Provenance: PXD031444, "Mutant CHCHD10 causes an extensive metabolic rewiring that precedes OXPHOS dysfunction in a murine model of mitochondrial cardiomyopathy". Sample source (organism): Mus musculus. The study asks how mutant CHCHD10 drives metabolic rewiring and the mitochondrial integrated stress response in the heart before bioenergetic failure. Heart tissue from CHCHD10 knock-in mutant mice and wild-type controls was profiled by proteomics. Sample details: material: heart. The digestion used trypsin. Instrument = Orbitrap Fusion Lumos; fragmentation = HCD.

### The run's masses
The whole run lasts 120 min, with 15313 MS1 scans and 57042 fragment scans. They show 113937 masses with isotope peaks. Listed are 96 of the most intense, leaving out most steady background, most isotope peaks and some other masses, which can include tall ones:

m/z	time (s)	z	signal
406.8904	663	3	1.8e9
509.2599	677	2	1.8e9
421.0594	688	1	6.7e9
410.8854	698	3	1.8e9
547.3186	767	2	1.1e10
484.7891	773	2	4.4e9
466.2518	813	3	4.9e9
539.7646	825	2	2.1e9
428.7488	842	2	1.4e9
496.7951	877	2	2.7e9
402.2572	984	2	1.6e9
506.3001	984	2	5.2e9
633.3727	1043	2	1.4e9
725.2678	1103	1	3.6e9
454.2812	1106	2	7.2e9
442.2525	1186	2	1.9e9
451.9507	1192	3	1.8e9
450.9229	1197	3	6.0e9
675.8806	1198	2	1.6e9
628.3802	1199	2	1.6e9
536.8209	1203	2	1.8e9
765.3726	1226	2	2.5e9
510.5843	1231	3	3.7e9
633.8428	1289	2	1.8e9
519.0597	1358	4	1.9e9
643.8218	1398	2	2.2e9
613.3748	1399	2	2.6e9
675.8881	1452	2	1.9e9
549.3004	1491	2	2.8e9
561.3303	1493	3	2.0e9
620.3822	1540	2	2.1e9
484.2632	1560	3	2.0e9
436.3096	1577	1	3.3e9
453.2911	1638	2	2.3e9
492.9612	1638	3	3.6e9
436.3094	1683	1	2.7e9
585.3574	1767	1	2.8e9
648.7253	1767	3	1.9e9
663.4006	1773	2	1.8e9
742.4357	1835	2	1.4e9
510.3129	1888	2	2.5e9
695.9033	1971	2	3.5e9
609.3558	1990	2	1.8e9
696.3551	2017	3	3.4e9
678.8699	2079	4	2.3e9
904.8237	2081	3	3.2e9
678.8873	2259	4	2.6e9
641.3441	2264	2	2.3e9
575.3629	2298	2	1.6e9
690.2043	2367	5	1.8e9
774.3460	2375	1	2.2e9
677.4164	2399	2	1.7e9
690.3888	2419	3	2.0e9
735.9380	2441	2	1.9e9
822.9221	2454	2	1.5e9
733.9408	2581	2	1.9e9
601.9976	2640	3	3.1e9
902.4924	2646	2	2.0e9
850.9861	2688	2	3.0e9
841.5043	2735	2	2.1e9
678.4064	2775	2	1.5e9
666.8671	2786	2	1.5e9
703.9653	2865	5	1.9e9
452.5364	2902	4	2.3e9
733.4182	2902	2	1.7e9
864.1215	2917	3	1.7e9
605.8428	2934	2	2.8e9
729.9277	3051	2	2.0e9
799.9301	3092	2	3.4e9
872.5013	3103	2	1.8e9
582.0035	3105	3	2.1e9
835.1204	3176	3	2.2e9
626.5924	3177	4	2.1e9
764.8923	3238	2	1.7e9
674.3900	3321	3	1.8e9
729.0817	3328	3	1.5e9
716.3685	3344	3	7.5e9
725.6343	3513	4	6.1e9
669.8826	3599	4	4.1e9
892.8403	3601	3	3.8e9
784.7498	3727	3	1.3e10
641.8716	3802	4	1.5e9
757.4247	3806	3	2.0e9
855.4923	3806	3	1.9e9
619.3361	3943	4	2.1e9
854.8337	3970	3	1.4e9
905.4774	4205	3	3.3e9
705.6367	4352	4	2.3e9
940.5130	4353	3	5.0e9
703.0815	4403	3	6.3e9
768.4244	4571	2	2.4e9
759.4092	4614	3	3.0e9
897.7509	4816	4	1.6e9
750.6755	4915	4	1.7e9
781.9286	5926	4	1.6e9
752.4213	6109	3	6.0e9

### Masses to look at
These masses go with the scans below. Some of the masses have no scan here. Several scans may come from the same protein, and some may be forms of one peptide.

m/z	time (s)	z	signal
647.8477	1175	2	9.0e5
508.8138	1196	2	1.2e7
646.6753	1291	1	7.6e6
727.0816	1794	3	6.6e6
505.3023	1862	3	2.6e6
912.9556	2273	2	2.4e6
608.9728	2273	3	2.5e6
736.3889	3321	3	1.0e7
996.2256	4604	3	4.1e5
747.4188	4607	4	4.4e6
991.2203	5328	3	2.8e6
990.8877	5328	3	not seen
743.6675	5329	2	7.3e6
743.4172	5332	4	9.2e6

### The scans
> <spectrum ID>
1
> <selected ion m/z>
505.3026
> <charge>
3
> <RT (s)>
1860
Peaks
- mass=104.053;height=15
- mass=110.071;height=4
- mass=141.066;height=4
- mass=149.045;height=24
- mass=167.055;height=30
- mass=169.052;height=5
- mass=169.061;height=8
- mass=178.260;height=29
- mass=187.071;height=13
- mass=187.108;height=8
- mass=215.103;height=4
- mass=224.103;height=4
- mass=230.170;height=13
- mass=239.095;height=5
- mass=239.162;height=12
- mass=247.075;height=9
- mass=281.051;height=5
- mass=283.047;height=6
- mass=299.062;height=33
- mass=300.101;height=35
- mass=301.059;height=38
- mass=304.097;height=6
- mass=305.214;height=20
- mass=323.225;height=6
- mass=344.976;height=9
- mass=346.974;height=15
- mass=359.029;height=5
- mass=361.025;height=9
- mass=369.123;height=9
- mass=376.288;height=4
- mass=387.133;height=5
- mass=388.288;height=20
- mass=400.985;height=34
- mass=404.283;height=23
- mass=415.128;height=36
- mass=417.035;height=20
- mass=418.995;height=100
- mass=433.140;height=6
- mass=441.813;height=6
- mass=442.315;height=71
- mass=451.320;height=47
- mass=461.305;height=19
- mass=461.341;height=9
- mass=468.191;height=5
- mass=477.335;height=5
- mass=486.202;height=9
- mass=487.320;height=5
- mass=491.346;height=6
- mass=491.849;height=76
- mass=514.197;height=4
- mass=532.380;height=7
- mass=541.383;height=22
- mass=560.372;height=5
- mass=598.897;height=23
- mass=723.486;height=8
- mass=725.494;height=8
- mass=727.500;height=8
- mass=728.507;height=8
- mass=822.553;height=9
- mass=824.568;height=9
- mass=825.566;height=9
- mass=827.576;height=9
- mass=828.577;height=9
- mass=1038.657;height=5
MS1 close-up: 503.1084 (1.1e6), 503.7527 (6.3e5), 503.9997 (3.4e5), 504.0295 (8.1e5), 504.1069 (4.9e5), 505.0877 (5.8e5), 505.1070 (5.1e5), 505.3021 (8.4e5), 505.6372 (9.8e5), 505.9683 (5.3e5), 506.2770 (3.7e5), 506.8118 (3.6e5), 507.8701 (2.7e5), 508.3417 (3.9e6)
Assigned peaks: 104.05 is imm(M), 169.06 is b2-H2O, 187.07 is b2, 300.10 is b3-H2O, 304.10 is GMD internal, 305.21 is whole tag, 415.13 is b4-H2O, 433.14 is b4, 442.32 is y2++, 451.32 is y1, 491.85 is y3++, 514.20 is b5-H2O, 541.38 is y4++, 598.90 is y5++
Potential peptides:
- EGMDVVK[TMTpro]K[TMTpro] (confidence 99%)
Protein: Peptidyl-prolyl cis-trans isomerase F, mitochondrial (Ppif, Q99KR7)

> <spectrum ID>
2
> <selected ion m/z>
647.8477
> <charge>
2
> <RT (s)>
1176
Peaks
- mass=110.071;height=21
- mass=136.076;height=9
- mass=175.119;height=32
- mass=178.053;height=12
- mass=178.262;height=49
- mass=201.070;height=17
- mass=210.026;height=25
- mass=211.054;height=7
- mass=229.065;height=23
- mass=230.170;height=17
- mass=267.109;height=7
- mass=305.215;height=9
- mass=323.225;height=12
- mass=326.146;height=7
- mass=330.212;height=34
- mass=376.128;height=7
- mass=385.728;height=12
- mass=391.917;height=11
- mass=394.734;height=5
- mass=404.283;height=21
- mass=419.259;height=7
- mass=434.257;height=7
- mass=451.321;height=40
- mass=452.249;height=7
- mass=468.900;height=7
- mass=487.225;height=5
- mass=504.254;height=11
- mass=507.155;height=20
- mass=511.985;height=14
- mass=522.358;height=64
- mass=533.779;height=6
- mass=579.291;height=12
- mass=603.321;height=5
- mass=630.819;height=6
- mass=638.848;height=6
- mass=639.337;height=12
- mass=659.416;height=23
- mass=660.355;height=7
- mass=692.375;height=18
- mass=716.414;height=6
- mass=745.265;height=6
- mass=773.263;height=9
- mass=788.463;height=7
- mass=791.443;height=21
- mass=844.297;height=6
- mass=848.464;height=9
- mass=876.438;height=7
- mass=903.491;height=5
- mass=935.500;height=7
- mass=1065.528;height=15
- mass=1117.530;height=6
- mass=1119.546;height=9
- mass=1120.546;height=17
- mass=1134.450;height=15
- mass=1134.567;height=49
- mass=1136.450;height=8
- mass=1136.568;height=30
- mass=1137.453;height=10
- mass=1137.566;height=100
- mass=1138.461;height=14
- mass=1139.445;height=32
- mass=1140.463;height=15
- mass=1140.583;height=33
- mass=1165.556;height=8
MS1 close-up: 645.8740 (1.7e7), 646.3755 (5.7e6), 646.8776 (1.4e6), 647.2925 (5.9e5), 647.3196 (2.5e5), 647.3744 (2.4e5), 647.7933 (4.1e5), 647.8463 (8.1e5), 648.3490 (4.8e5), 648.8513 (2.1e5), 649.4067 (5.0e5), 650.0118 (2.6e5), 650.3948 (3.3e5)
Assigned peaks: 175.12 is y1, 305.22 is whole tag, 419.26 is b1, 487.23 is y5-NH3, 504.25 is y5, 579.29 is b2, 603.32 is y6, 638.85 is parent-H2O++, 639.34 is parent-NH3++, 692.38 is b3, 716.41 is y7, 791.44 is b4, 848.46 is b5, 876.44 is y8, 935.50 is b6
Potential peptides:
- [TMTpro]-NC[Carbamidomethyl]LVGSGQR (confidence 90%)
Protein: Translation initiation factor eIF2B subunit gamma (Eif2b3, B1AUN2)

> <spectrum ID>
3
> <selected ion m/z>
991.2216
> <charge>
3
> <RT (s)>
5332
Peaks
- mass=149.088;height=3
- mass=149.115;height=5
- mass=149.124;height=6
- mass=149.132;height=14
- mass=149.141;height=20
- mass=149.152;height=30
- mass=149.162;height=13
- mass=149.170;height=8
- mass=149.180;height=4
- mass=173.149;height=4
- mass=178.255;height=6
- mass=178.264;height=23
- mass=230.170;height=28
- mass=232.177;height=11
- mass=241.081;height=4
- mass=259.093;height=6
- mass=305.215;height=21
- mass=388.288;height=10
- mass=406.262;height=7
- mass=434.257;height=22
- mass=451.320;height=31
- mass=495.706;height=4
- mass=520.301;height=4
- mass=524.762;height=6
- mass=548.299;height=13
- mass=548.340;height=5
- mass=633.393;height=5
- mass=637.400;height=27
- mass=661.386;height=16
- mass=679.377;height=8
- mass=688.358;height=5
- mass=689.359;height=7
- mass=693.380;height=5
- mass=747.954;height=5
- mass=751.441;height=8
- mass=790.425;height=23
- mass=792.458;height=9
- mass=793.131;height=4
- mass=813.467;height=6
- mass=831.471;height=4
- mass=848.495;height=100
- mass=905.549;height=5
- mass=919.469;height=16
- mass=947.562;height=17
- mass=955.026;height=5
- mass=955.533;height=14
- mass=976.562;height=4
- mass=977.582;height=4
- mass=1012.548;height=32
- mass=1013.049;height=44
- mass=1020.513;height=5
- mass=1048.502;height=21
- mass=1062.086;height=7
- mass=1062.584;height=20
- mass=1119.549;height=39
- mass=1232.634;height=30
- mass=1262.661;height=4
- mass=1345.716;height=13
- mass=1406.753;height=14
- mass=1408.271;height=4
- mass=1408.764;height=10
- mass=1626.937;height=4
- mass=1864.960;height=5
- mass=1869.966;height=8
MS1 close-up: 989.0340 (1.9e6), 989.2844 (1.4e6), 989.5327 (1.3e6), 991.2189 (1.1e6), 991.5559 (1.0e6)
Assigned peaks: 241.08 is EE-H2O internal, 259.09 is EE internal, 305.22 is whole tag, 406.26 is a1, 434.26 is b1, 451.32 is y1, 520.30 is a2, 548.30 is b2, 548.34 is K[TMTpro]D internal, 633.39 is a3, 637.40 is y2, 661.39 is b3, 679.38 is MK[TMTpro]D internal, 747.95 is y7++, 751.44 is y3, 790.43 is b4, 792.46 is IMK[TMTpro]D internal, 813.47 is y8++, 831.47 is y4-NH3, 848.50 is y4, 919.47 is b5, 947.56 is y5, 955.03 is b11++, 955.53 is b11++ isotope, 1012.55 is b12++, 1013.05 is b12++ isotope, 1020.51 is a6, 1048.50 is b6, 1062.09 is b13++, 1062.58 is y6, 1119.55 is b7, 1232.63 is b8, 1345.72 is b9
Potential peptides:
- [TMTpro]-ENLEEEAIIMK[TMTpro]DVPNWK[TMTpro] at M+1 (confidence 99%)
Protein: NADH dehydrogenase [ubiquinone] 1 alpha subcomplex subunit 13 (Ndufa13, Q9ERS2)

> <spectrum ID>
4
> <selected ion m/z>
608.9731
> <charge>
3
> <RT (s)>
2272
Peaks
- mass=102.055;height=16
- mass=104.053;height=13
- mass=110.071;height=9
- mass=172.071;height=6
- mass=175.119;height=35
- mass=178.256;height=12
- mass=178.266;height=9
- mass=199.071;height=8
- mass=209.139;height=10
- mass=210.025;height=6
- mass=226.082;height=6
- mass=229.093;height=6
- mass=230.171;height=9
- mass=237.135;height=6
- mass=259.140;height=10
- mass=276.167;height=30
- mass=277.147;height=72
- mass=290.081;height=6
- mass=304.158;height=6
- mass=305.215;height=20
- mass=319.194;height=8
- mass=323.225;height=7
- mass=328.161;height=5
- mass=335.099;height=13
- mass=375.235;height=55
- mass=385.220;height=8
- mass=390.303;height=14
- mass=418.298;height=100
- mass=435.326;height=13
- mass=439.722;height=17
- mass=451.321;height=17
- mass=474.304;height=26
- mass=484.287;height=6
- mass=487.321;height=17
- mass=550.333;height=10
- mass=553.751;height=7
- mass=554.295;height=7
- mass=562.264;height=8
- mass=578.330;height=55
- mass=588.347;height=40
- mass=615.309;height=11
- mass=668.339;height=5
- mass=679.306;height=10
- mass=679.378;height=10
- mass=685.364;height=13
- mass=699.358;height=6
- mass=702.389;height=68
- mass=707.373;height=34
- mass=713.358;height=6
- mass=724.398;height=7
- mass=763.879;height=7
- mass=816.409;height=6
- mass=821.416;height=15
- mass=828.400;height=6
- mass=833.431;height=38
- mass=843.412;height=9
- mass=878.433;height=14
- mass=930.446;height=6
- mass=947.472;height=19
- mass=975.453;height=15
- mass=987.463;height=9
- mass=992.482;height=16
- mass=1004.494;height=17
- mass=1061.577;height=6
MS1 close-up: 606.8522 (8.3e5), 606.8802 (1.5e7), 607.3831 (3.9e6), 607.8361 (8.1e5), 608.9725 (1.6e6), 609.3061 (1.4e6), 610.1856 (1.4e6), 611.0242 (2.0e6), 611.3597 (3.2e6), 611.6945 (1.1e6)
Assigned peaks: 102.06 is imm(E), 104.05 is imm(M), 172.07 is NG internal, 175.12 is y1, 229.09 is NN internal, 259.14 is y2-NH3, 276.17 is y2, 290.08 is C[Carbamidomethyl]E internal, 305.22 is whole tag, 328.16 is NNV internal, 375.24 is y3, 390.30 is a1, 418.30 is b1, 474.30 is y4, 550.33 is a2, 578.33 is b2, 588.35 is y5, 679.38 is a3, 685.36 is y6-NH3, 702.39 is y6, 707.37 is b3, 816.41 is y7-NH3, 821.42 is b4, 833.43 is y7, 878.43 is b5, 930.45 is y8-NH3, 947.47 is y8, 975.45 is b6-NH3, 987.46 is y9-NH3, 992.48 is b6, 1004.49 is y9
Potential peptides:
- [TMTpro]-LC[Carbamidomethyl]ENGNMNNVVTR (confidence 99%)
Protein: Ubiquitin carboxyl-terminal hydrolase 15 (Usp15, Q8R5H1)

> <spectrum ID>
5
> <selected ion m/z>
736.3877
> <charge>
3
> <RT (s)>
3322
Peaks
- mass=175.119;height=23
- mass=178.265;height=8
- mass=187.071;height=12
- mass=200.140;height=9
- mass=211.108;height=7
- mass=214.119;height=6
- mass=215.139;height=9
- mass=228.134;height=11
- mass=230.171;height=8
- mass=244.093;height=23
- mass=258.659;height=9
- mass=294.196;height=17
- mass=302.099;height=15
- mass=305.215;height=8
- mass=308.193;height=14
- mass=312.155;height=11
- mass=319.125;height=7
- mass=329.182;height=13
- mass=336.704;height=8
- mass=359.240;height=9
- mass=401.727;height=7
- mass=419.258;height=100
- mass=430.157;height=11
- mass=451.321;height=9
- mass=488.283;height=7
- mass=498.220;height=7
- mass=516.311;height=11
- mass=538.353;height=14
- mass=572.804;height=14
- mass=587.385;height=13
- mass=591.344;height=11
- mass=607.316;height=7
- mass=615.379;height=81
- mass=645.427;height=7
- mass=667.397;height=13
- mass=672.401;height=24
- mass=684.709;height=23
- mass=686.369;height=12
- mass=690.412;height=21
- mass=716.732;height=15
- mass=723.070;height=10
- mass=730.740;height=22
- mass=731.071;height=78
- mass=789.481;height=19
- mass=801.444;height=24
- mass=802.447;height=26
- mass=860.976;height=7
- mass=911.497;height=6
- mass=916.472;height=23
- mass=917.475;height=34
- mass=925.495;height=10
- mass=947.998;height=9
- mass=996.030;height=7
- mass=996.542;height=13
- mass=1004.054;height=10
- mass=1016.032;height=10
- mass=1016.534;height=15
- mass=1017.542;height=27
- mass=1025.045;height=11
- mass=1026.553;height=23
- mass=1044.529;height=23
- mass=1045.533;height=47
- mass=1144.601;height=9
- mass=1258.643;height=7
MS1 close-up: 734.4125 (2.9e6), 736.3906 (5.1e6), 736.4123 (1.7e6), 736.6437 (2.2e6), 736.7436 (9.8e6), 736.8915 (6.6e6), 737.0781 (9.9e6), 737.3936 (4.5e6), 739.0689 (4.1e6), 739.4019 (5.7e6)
Assigned peaks: 175.12 is y1, 305.22 is whole tag, 572.80 is y10++, 801.44 is y7, 802.45 is y7 isotope, 916.47 is y8, 917.48 is y8 isotope, 1045.53 is y9, 1144.60 is y10
Potential peptides:
- [TMTpro]-TDEQ[Deamidated]GLIVEDLVEEVGR at M+1 (confidence 20%)
- [TMTpro]-NSSPRC[Carbamidomethyl]ISESRHTTLR at M+2 (confidence 10%)
Protein: Ras GTPase-activating protein 1 (Rasa1, E9PYG6), if the peptide is right

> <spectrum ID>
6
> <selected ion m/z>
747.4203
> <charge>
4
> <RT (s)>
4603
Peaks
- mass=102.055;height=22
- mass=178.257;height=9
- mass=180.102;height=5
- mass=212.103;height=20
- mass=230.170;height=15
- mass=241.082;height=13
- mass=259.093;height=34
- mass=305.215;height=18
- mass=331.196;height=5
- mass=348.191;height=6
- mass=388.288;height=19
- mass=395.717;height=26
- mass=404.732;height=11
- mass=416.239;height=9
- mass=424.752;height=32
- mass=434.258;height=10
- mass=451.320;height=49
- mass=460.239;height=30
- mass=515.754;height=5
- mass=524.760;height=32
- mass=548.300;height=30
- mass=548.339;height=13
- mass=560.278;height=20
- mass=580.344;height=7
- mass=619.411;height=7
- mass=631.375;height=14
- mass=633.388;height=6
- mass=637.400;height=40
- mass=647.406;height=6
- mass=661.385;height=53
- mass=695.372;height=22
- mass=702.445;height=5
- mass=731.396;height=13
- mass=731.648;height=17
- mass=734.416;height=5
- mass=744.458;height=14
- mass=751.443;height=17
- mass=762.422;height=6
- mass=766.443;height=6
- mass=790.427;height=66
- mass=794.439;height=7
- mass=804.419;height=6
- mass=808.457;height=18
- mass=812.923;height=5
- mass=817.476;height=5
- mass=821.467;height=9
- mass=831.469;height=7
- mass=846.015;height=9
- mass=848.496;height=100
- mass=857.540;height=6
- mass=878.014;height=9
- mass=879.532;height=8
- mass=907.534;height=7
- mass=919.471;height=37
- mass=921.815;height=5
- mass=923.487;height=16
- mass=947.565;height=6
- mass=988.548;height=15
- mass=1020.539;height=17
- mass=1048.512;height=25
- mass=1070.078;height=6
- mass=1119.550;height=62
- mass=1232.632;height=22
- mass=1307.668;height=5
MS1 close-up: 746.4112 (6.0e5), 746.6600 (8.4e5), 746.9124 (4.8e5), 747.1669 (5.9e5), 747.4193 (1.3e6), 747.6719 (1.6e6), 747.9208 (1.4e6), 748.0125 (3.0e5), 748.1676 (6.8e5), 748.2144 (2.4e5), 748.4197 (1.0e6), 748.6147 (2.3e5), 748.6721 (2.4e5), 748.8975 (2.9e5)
Assigned peaks: 102.06 is imm(E), 212.10 is PN internal, 241.08 is EE-H2O internal, 259.09 is EE internal, 305.22 is whole tag, 416.24 is y4-NH3++, 424.75 is y4++, 434.26 is b1, 451.32 is y1, 548.30 is b2, 548.34 is K[TMTpro]D internal, 580.34 is M[Oxidation]K[TMTpro] internal, 633.39 is a3, 637.40 is y2, 647.41 is K[TMTpro]DV internal, 661.39 is b3, 695.37 is M[Oxidation]K[TMTpro]D internal, 734.42 is y3-NH3, 744.46 is K[TMTpro]DVP internal, 751.44 is y3, 790.43 is b4, 794.44 is M[Oxidation]K[TMTpro]DV internal, 808.46 is IM[Oxidation]K[TMTpro]D internal, 821.47 is y8++, 831.47 is y4-NH3, 846.02 is y9-CH4SO++, 848.50 is y4, 878.01 is y9++, 919.47 is b5, 947.57 is y5, 1020.54 is b12++, 1048.51 is b6, 1070.08 is b13++, 1119.55 is b7, 1232.63 is b8
Potential peptides:
- [TMTpro]-ENLEEEAIIM[Oxidation]K[TMTpro]DVPNWK[TMTpro] (confidence 90%)
Protein: NADH dehydrogenase [ubiquinone] 1 alpha subcomplex subunit 13 (Ndufa13, Q9ERS2)

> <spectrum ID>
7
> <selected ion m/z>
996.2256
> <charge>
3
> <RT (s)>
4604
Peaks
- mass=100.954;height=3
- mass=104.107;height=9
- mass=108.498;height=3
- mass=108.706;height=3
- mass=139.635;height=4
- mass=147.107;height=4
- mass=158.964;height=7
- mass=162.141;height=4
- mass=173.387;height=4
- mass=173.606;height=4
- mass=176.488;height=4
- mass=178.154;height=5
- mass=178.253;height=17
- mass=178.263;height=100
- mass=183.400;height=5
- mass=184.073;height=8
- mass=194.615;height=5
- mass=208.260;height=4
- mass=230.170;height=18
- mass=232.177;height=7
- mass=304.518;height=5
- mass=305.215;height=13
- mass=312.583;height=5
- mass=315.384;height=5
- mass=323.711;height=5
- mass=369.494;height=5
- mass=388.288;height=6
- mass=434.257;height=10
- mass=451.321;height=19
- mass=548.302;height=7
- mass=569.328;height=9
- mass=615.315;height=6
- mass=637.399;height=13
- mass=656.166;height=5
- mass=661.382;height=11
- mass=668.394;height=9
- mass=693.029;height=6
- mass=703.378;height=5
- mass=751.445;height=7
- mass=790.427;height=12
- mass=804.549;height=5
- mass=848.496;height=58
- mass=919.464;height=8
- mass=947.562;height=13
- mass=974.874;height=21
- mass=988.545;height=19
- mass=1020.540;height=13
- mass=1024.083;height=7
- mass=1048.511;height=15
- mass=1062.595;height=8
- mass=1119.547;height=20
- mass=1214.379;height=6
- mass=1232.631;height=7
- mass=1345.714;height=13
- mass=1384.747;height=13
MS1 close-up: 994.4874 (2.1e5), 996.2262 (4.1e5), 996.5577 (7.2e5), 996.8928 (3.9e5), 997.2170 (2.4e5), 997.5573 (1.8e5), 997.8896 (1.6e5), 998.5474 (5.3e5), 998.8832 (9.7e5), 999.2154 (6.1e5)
The same neutral mass as scan 6, in a different charge state and at about the same time. The peaks in common include scan 6's b7, b8, b12++, y1, y2, y3, y4 and y5.
Assigned peaks: 305.22 is whole tag, 434.26 is b1, 451.32 is y1, 548.30 is b2, 637.40 is y2, 661.38 is b3, 751.45 is y3, 790.43 is b4, 848.50 is y4, 919.46 is b5, 947.56 is y5, 1020.54 is b12++, 1048.51 is b6, 1062.60 is y6, 1119.55 is b7, 1232.63 is b8, 1345.71 is b9
Potential peptides:
- [TMTpro]-ENLEEEAIIM[Oxidation]K[TMTpro]DVPNWK[TMTpro] (confidence 90%)
Protein: NADH dehydrogenase [ubiquinone] 1 alpha subcomplex subunit 13 (Ndufa13, Q9ERS2)

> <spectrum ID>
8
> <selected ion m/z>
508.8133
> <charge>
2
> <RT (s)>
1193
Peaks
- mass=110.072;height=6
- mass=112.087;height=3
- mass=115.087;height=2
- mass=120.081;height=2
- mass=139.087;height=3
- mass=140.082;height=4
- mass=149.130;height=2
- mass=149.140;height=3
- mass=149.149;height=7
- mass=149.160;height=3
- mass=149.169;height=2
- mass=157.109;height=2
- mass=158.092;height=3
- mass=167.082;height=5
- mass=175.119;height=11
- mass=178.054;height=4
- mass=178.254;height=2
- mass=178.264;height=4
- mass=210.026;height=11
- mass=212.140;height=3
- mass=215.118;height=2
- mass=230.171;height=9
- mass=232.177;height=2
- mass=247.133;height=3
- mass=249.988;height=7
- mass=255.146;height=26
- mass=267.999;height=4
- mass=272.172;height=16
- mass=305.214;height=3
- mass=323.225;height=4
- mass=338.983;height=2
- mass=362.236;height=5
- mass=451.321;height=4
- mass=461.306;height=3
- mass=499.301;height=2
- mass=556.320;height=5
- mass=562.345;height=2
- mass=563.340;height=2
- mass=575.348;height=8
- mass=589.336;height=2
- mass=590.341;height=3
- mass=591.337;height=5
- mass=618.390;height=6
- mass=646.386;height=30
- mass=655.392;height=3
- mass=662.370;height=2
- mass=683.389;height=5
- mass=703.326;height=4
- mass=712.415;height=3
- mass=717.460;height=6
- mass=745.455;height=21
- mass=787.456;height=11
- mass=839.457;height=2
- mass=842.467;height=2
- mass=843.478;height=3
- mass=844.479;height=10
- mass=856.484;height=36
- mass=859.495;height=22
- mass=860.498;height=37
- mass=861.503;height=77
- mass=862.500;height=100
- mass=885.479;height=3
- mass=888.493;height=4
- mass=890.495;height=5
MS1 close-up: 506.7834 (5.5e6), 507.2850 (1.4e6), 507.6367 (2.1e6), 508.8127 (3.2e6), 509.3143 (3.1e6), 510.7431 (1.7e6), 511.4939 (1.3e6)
Assigned peaks: 112.09 is imm(R-NH3), 157.11 is y1-H2O, 158.09 is y1-NH3, 175.12 is y1, 255.15 is y2-NH3, 272.17 is y2, 305.21 is whole tag, 362.24 is b1, 461.31 is b2, 499.30 is y5, 556.32 is y6, 575.35 is b4, 618.39 is a5, 646.39 is b5, 655.39 is y7, 717.46 is a6, 745.46 is b6
Potential peptides:
- [TMTpro]-GVGGAVPR (confidence 99%)
Protein: Solute carrier family 25 member 34 (Slc25a34, A2ADF7)

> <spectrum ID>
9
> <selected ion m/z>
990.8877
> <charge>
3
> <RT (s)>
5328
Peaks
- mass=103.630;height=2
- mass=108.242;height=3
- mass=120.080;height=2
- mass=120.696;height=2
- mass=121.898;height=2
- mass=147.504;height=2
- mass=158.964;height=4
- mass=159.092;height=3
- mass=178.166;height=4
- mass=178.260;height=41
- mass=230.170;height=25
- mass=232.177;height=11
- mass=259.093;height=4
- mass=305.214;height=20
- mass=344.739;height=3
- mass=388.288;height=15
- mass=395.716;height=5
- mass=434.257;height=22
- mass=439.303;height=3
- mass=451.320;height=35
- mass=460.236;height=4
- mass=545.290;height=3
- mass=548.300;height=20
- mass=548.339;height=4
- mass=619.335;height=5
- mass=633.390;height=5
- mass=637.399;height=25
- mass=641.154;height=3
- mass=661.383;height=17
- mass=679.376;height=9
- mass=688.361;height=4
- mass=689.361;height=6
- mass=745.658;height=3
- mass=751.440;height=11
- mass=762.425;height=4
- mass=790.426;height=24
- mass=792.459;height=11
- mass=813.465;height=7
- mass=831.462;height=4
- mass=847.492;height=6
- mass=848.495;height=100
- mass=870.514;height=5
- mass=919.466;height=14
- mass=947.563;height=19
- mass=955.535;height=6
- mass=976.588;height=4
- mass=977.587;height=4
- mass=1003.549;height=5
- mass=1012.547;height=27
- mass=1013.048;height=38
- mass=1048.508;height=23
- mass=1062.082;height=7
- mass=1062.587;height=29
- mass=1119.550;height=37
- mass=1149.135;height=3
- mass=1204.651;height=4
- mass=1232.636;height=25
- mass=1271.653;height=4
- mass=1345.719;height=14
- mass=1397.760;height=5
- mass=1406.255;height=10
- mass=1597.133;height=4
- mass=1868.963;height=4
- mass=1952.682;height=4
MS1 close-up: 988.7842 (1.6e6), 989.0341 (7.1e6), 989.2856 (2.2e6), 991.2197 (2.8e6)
Relative to scan 6, the neutral mass is about 16.01 Da lighter. The peaks in common include scan 6's b6, b7, b8, y1, y2, y3, y4 and y5. Shifted by that mass, divided by the ion's charge: that scan's b12++ to 1012.55, b13++ to 1062.08, y8++ to 813.47.
Assigned peaks: 159.09 is imm(W), 259.09 is EE internal, 305.21 is whole tag, 434.26 is b1, 451.32 is y1, 548.30 is b2, 548.34 is K[TMTpro]D internal, 633.39 is a3, 637.40 is y2, 661.38 is b3, 679.38 is MK[TMTpro]D internal, 751.44 is y3, 790.43 is b4, 792.46 is IMK[TMTpro]D internal, 813.47 is y8++, 831.46 is y4-NH3, 848.50 is y4, 919.47 is b5, 947.56 is y5, 1003.55 is b12-H2O++, 1012.55 is b12++, 1013.05 is b12++ isotope, 1048.51 is b6, 1062.08 is b13++, 1062.59 is y6, 1119.55 is b7, 1232.64 is b8, 1345.72 is b9
Potential peptides:
- [TMTpro]-ENLEEEAIIMK[TMTpro]DVPNWK[TMTpro] (confidence 99%)
Protein: NADH dehydrogenase [ubiquinone] 1 alpha subcomplex subunit 13 (Ndufa13, Q9ERS2)

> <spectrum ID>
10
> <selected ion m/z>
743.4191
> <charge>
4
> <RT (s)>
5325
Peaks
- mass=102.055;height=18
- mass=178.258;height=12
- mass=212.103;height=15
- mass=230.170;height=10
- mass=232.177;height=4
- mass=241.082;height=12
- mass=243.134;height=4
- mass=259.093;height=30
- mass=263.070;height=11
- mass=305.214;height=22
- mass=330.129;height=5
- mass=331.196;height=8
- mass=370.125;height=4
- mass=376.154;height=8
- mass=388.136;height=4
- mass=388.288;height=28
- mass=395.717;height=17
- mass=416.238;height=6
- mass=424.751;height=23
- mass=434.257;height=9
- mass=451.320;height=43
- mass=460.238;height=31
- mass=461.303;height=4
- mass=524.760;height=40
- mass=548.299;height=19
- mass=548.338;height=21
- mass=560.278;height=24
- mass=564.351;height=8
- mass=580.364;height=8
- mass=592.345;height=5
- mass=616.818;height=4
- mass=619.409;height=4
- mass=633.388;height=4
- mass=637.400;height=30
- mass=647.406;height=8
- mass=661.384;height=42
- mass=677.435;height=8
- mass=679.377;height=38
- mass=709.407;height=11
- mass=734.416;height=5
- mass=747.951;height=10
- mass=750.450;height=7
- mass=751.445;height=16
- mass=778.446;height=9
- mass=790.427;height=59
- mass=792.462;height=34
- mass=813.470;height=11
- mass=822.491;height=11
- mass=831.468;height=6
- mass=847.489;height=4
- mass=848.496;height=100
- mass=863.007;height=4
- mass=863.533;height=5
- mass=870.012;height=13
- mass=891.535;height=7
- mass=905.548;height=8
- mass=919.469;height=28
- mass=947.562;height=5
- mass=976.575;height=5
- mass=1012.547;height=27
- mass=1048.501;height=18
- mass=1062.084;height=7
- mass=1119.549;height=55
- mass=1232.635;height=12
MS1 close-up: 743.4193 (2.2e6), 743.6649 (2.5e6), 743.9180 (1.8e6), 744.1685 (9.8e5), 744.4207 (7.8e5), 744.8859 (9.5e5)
Same neutral mass as scan 9, in a different charge state and at about the same time. Shared peaks include that scan's b12++, b13++, y1, y2, y3, y4, y5 and y8++.
Assigned peaks: 102.06 is imm(E), 212.10 is PN internal, 241.08 is EE-H2O internal, 243.13 is LE internal, 259.09 is EE internal, 305.21 is whole tag, 330.13 is EEA internal, 370.13 is EEE-H2O internal, 388.14 is EEE internal, 416.24 is y4-NH3++, 424.75 is y4++, 434.26 is b1, 451.32 is y1, 548.30 is b2, 548.34 is K[TMTpro]D internal, 564.35 is MK[TMTpro] internal, 633.39 is a3, 637.40 is y2, 647.41 is K[TMTpro]DV internal, 661.38 is b3, 677.44 is IMK[TMTpro] internal, 679.38 is MK[TMTpro]D internal, 734.42 is y3-NH3, 747.95 is y7++, 751.45 is y3, 778.45 is MK[TMTpro]DV internal, 790.43 is b4, 792.46 is IMK[TMTpro]D internal, 813.47 is y8++, 831.47 is y4-NH3, 848.50 is y4, 870.01 is y9++, 919.47 is b5, 947.56 is y5, 1012.55 is b12++, 1062.08 is b13++, 1119.55 is b7, 1232.64 is b8
Potential peptides:
- [TMTpro]-ENLEEEAIIMK[TMTpro]DVPNWK[TMTpro] (confidence 99%)
Protein: NADH dehydrogenase [ubiquinone] 1 alpha subcomplex subunit 13 (Ndufa13, Q9ERS2)

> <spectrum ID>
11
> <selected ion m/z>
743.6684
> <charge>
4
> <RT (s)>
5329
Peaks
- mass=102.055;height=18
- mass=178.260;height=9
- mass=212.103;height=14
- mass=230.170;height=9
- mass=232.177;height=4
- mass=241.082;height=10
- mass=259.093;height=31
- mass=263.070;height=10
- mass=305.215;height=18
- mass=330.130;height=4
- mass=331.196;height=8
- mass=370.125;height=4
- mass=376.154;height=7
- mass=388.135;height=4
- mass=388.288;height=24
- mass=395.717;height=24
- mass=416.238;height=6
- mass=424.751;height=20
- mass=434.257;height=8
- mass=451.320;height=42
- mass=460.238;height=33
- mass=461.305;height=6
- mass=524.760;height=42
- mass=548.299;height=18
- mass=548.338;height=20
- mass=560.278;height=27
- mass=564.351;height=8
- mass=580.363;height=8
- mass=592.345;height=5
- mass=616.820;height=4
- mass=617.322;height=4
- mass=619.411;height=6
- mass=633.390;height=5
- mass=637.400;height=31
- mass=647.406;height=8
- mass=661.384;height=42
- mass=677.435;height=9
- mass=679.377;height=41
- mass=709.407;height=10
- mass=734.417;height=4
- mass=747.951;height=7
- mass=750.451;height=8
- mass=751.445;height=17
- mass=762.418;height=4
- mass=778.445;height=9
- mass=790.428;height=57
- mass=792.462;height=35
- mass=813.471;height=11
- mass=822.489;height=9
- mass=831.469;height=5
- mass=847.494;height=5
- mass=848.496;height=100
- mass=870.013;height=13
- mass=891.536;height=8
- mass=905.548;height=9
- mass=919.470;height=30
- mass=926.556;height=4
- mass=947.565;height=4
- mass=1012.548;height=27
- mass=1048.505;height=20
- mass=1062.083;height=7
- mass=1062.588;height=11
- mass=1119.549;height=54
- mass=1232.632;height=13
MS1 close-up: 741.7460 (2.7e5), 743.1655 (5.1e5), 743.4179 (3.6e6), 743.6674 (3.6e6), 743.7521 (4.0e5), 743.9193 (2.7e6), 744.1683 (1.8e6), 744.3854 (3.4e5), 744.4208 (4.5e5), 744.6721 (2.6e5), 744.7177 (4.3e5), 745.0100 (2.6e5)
Assigned peaks: 102.06 is imm(E), 212.10 is PN internal, 241.08 is EE-H2O internal, 259.09 is EE internal, 305.22 is whole tag, 330.13 is EEA internal, 370.13 is EEE-H2O internal, 388.14 is EEE internal, 416.24 is y4-NH3++, 424.75 is y4++, 434.26 is b1, 451.32 is y1, 548.30 is b2, 548.34 is K[TMTpro]D internal, 564.35 is MK[TMTpro] internal, 633.39 is a3, 637.40 is y2, 647.41 is K[TMTpro]DV internal, 661.38 is b3, 677.44 is IMK[TMTpro] internal, 679.38 is MK[TMTpro]D internal, 734.42 is y3-NH3, 747.95 is y7++, 751.45 is y3, 778.45 is MK[TMTpro]DV internal, 790.43 is b4, 792.46 is IMK[TMTpro]D internal, 813.47 is y8++, 831.47 is y4-NH3, 848.50 is y4, 870.01 is y9++, 919.47 is b5, 926.56 is y10++, 947.57 is y5, 1012.55 is b12++, 1048.51 is b6, 1062.08 is b13++, 1062.59 is y6, 1119.55 is b7, 1232.63 is b8
Potential peptides:
- [TMTpro]-ENLEEEAIIMK[TMTpro]DVPNWK[TMTpro] at M+1 (confidence 99%)
Protein: NADH dehydrogenase [ubiquinone] 1 alpha subcomplex subunit 13 (Ndufa13, Q9ERS2)

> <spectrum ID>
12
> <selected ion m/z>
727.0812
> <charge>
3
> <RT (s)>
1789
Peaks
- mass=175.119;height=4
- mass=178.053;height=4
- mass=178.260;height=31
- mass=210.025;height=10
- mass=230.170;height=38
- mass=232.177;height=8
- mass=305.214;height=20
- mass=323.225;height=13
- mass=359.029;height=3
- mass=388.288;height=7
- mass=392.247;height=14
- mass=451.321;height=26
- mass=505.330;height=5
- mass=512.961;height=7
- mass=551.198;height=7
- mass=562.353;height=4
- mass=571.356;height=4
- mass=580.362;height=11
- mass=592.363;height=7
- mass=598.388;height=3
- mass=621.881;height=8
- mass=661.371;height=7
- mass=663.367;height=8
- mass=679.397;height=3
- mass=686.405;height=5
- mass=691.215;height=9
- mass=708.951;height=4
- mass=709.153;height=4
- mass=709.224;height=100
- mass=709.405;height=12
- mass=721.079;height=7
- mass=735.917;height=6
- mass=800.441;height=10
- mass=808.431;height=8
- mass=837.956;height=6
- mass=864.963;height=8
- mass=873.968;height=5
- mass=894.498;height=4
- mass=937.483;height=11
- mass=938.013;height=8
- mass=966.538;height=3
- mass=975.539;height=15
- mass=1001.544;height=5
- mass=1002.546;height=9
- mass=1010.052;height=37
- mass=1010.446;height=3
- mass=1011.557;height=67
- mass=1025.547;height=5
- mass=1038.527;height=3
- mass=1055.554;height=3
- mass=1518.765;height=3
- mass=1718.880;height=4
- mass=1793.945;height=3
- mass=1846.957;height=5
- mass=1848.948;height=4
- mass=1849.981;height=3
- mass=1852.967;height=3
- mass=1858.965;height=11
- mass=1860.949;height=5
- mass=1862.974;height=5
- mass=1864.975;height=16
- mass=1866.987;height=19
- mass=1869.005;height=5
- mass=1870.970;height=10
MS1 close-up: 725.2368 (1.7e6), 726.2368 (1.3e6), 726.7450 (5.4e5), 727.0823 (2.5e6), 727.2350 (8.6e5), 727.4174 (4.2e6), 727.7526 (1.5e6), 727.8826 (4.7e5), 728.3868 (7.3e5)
Assigned peaks: 305.21 is whole tag, 392.25 is b1, 451.32 is y1, 505.33 is b2, 562.35 is y2-H2O, 571.36 is y4++, 580.36 is y2, 592.36 is b3, 621.88 is y5++, 679.40 is b4, 686.41 is y6++, 709.41 is y3, 721.08 is parent-H2O+++, 735.92 is b8++, 800.44 is b9++, 808.43 is b5, 837.96 is y9++, 864.96 is b10++, 894.50 is y10++, 937.48 is b6, 1038.53 is b7
Potential peptides:
- [TMTpro]-SLSSEETK[TMTpro]EEK[TMTpro] (confidence 99%)
Protein: Steroid receptor RNA activator 1 (Sra1, Q80VJ2)

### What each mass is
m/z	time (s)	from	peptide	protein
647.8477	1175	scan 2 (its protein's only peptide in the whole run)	[TMTpro]-NC[Carbamidomethyl]LVGSGQR	Eif2b3 (rests on one peptide)
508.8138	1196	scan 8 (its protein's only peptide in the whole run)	[TMTpro]-GVGGAVPR	Slc25a34 (rests on one peptide)
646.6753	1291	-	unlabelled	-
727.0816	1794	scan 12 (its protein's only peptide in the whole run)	[TMTpro]-SLSSEETK[TMTpro]EEK[TMTpro]	Sra1 (rests on one peptide)
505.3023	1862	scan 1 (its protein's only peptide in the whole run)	EGMDVVK[TMTpro]K[TMTpro]	Ppif (rests on one peptide)
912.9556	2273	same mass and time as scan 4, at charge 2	[TMTpro]-LC[Carbamidomethyl]ENGNMNNVVTR	Usp15
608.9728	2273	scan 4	[TMTpro]-LC[Carbamidomethyl]ENGNMNNVVTR	Usp15
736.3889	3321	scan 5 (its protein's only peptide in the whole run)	[TMTpro]-TDEQ[Deamidated]GLIVEDLVEEVGR at M+1 (only a guess)	Rasa1, if the peptide is right (rests on one peptide)
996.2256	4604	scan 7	[TMTpro]-ENLEEEAIIM[Oxidation]K[TMTpro]DVPNWK[TMTpro]	Ndufa13
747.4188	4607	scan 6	[TMTpro]-ENLEEEAIIM[Oxidation]K[TMTpro]DVPNWK[TMTpro]	Ndufa13
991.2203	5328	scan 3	[TMTpro]-ENLEEEAIIMK[TMTpro]DVPNWK[TMTpro] at M+1	Ndufa13
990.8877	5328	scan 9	[TMTpro]-ENLEEEAIIMK[TMTpro]DVPNWK[TMTpro]	Ndufa13
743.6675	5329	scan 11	[TMTpro]-ENLEEEAIIMK[TMTpro]DVPNWK[TMTpro] at M+1	Ndufa13
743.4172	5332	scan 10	[TMTpro]-ENLEEEAIIMK[TMTpro]DVPNWK[TMTpro]	Ndufa13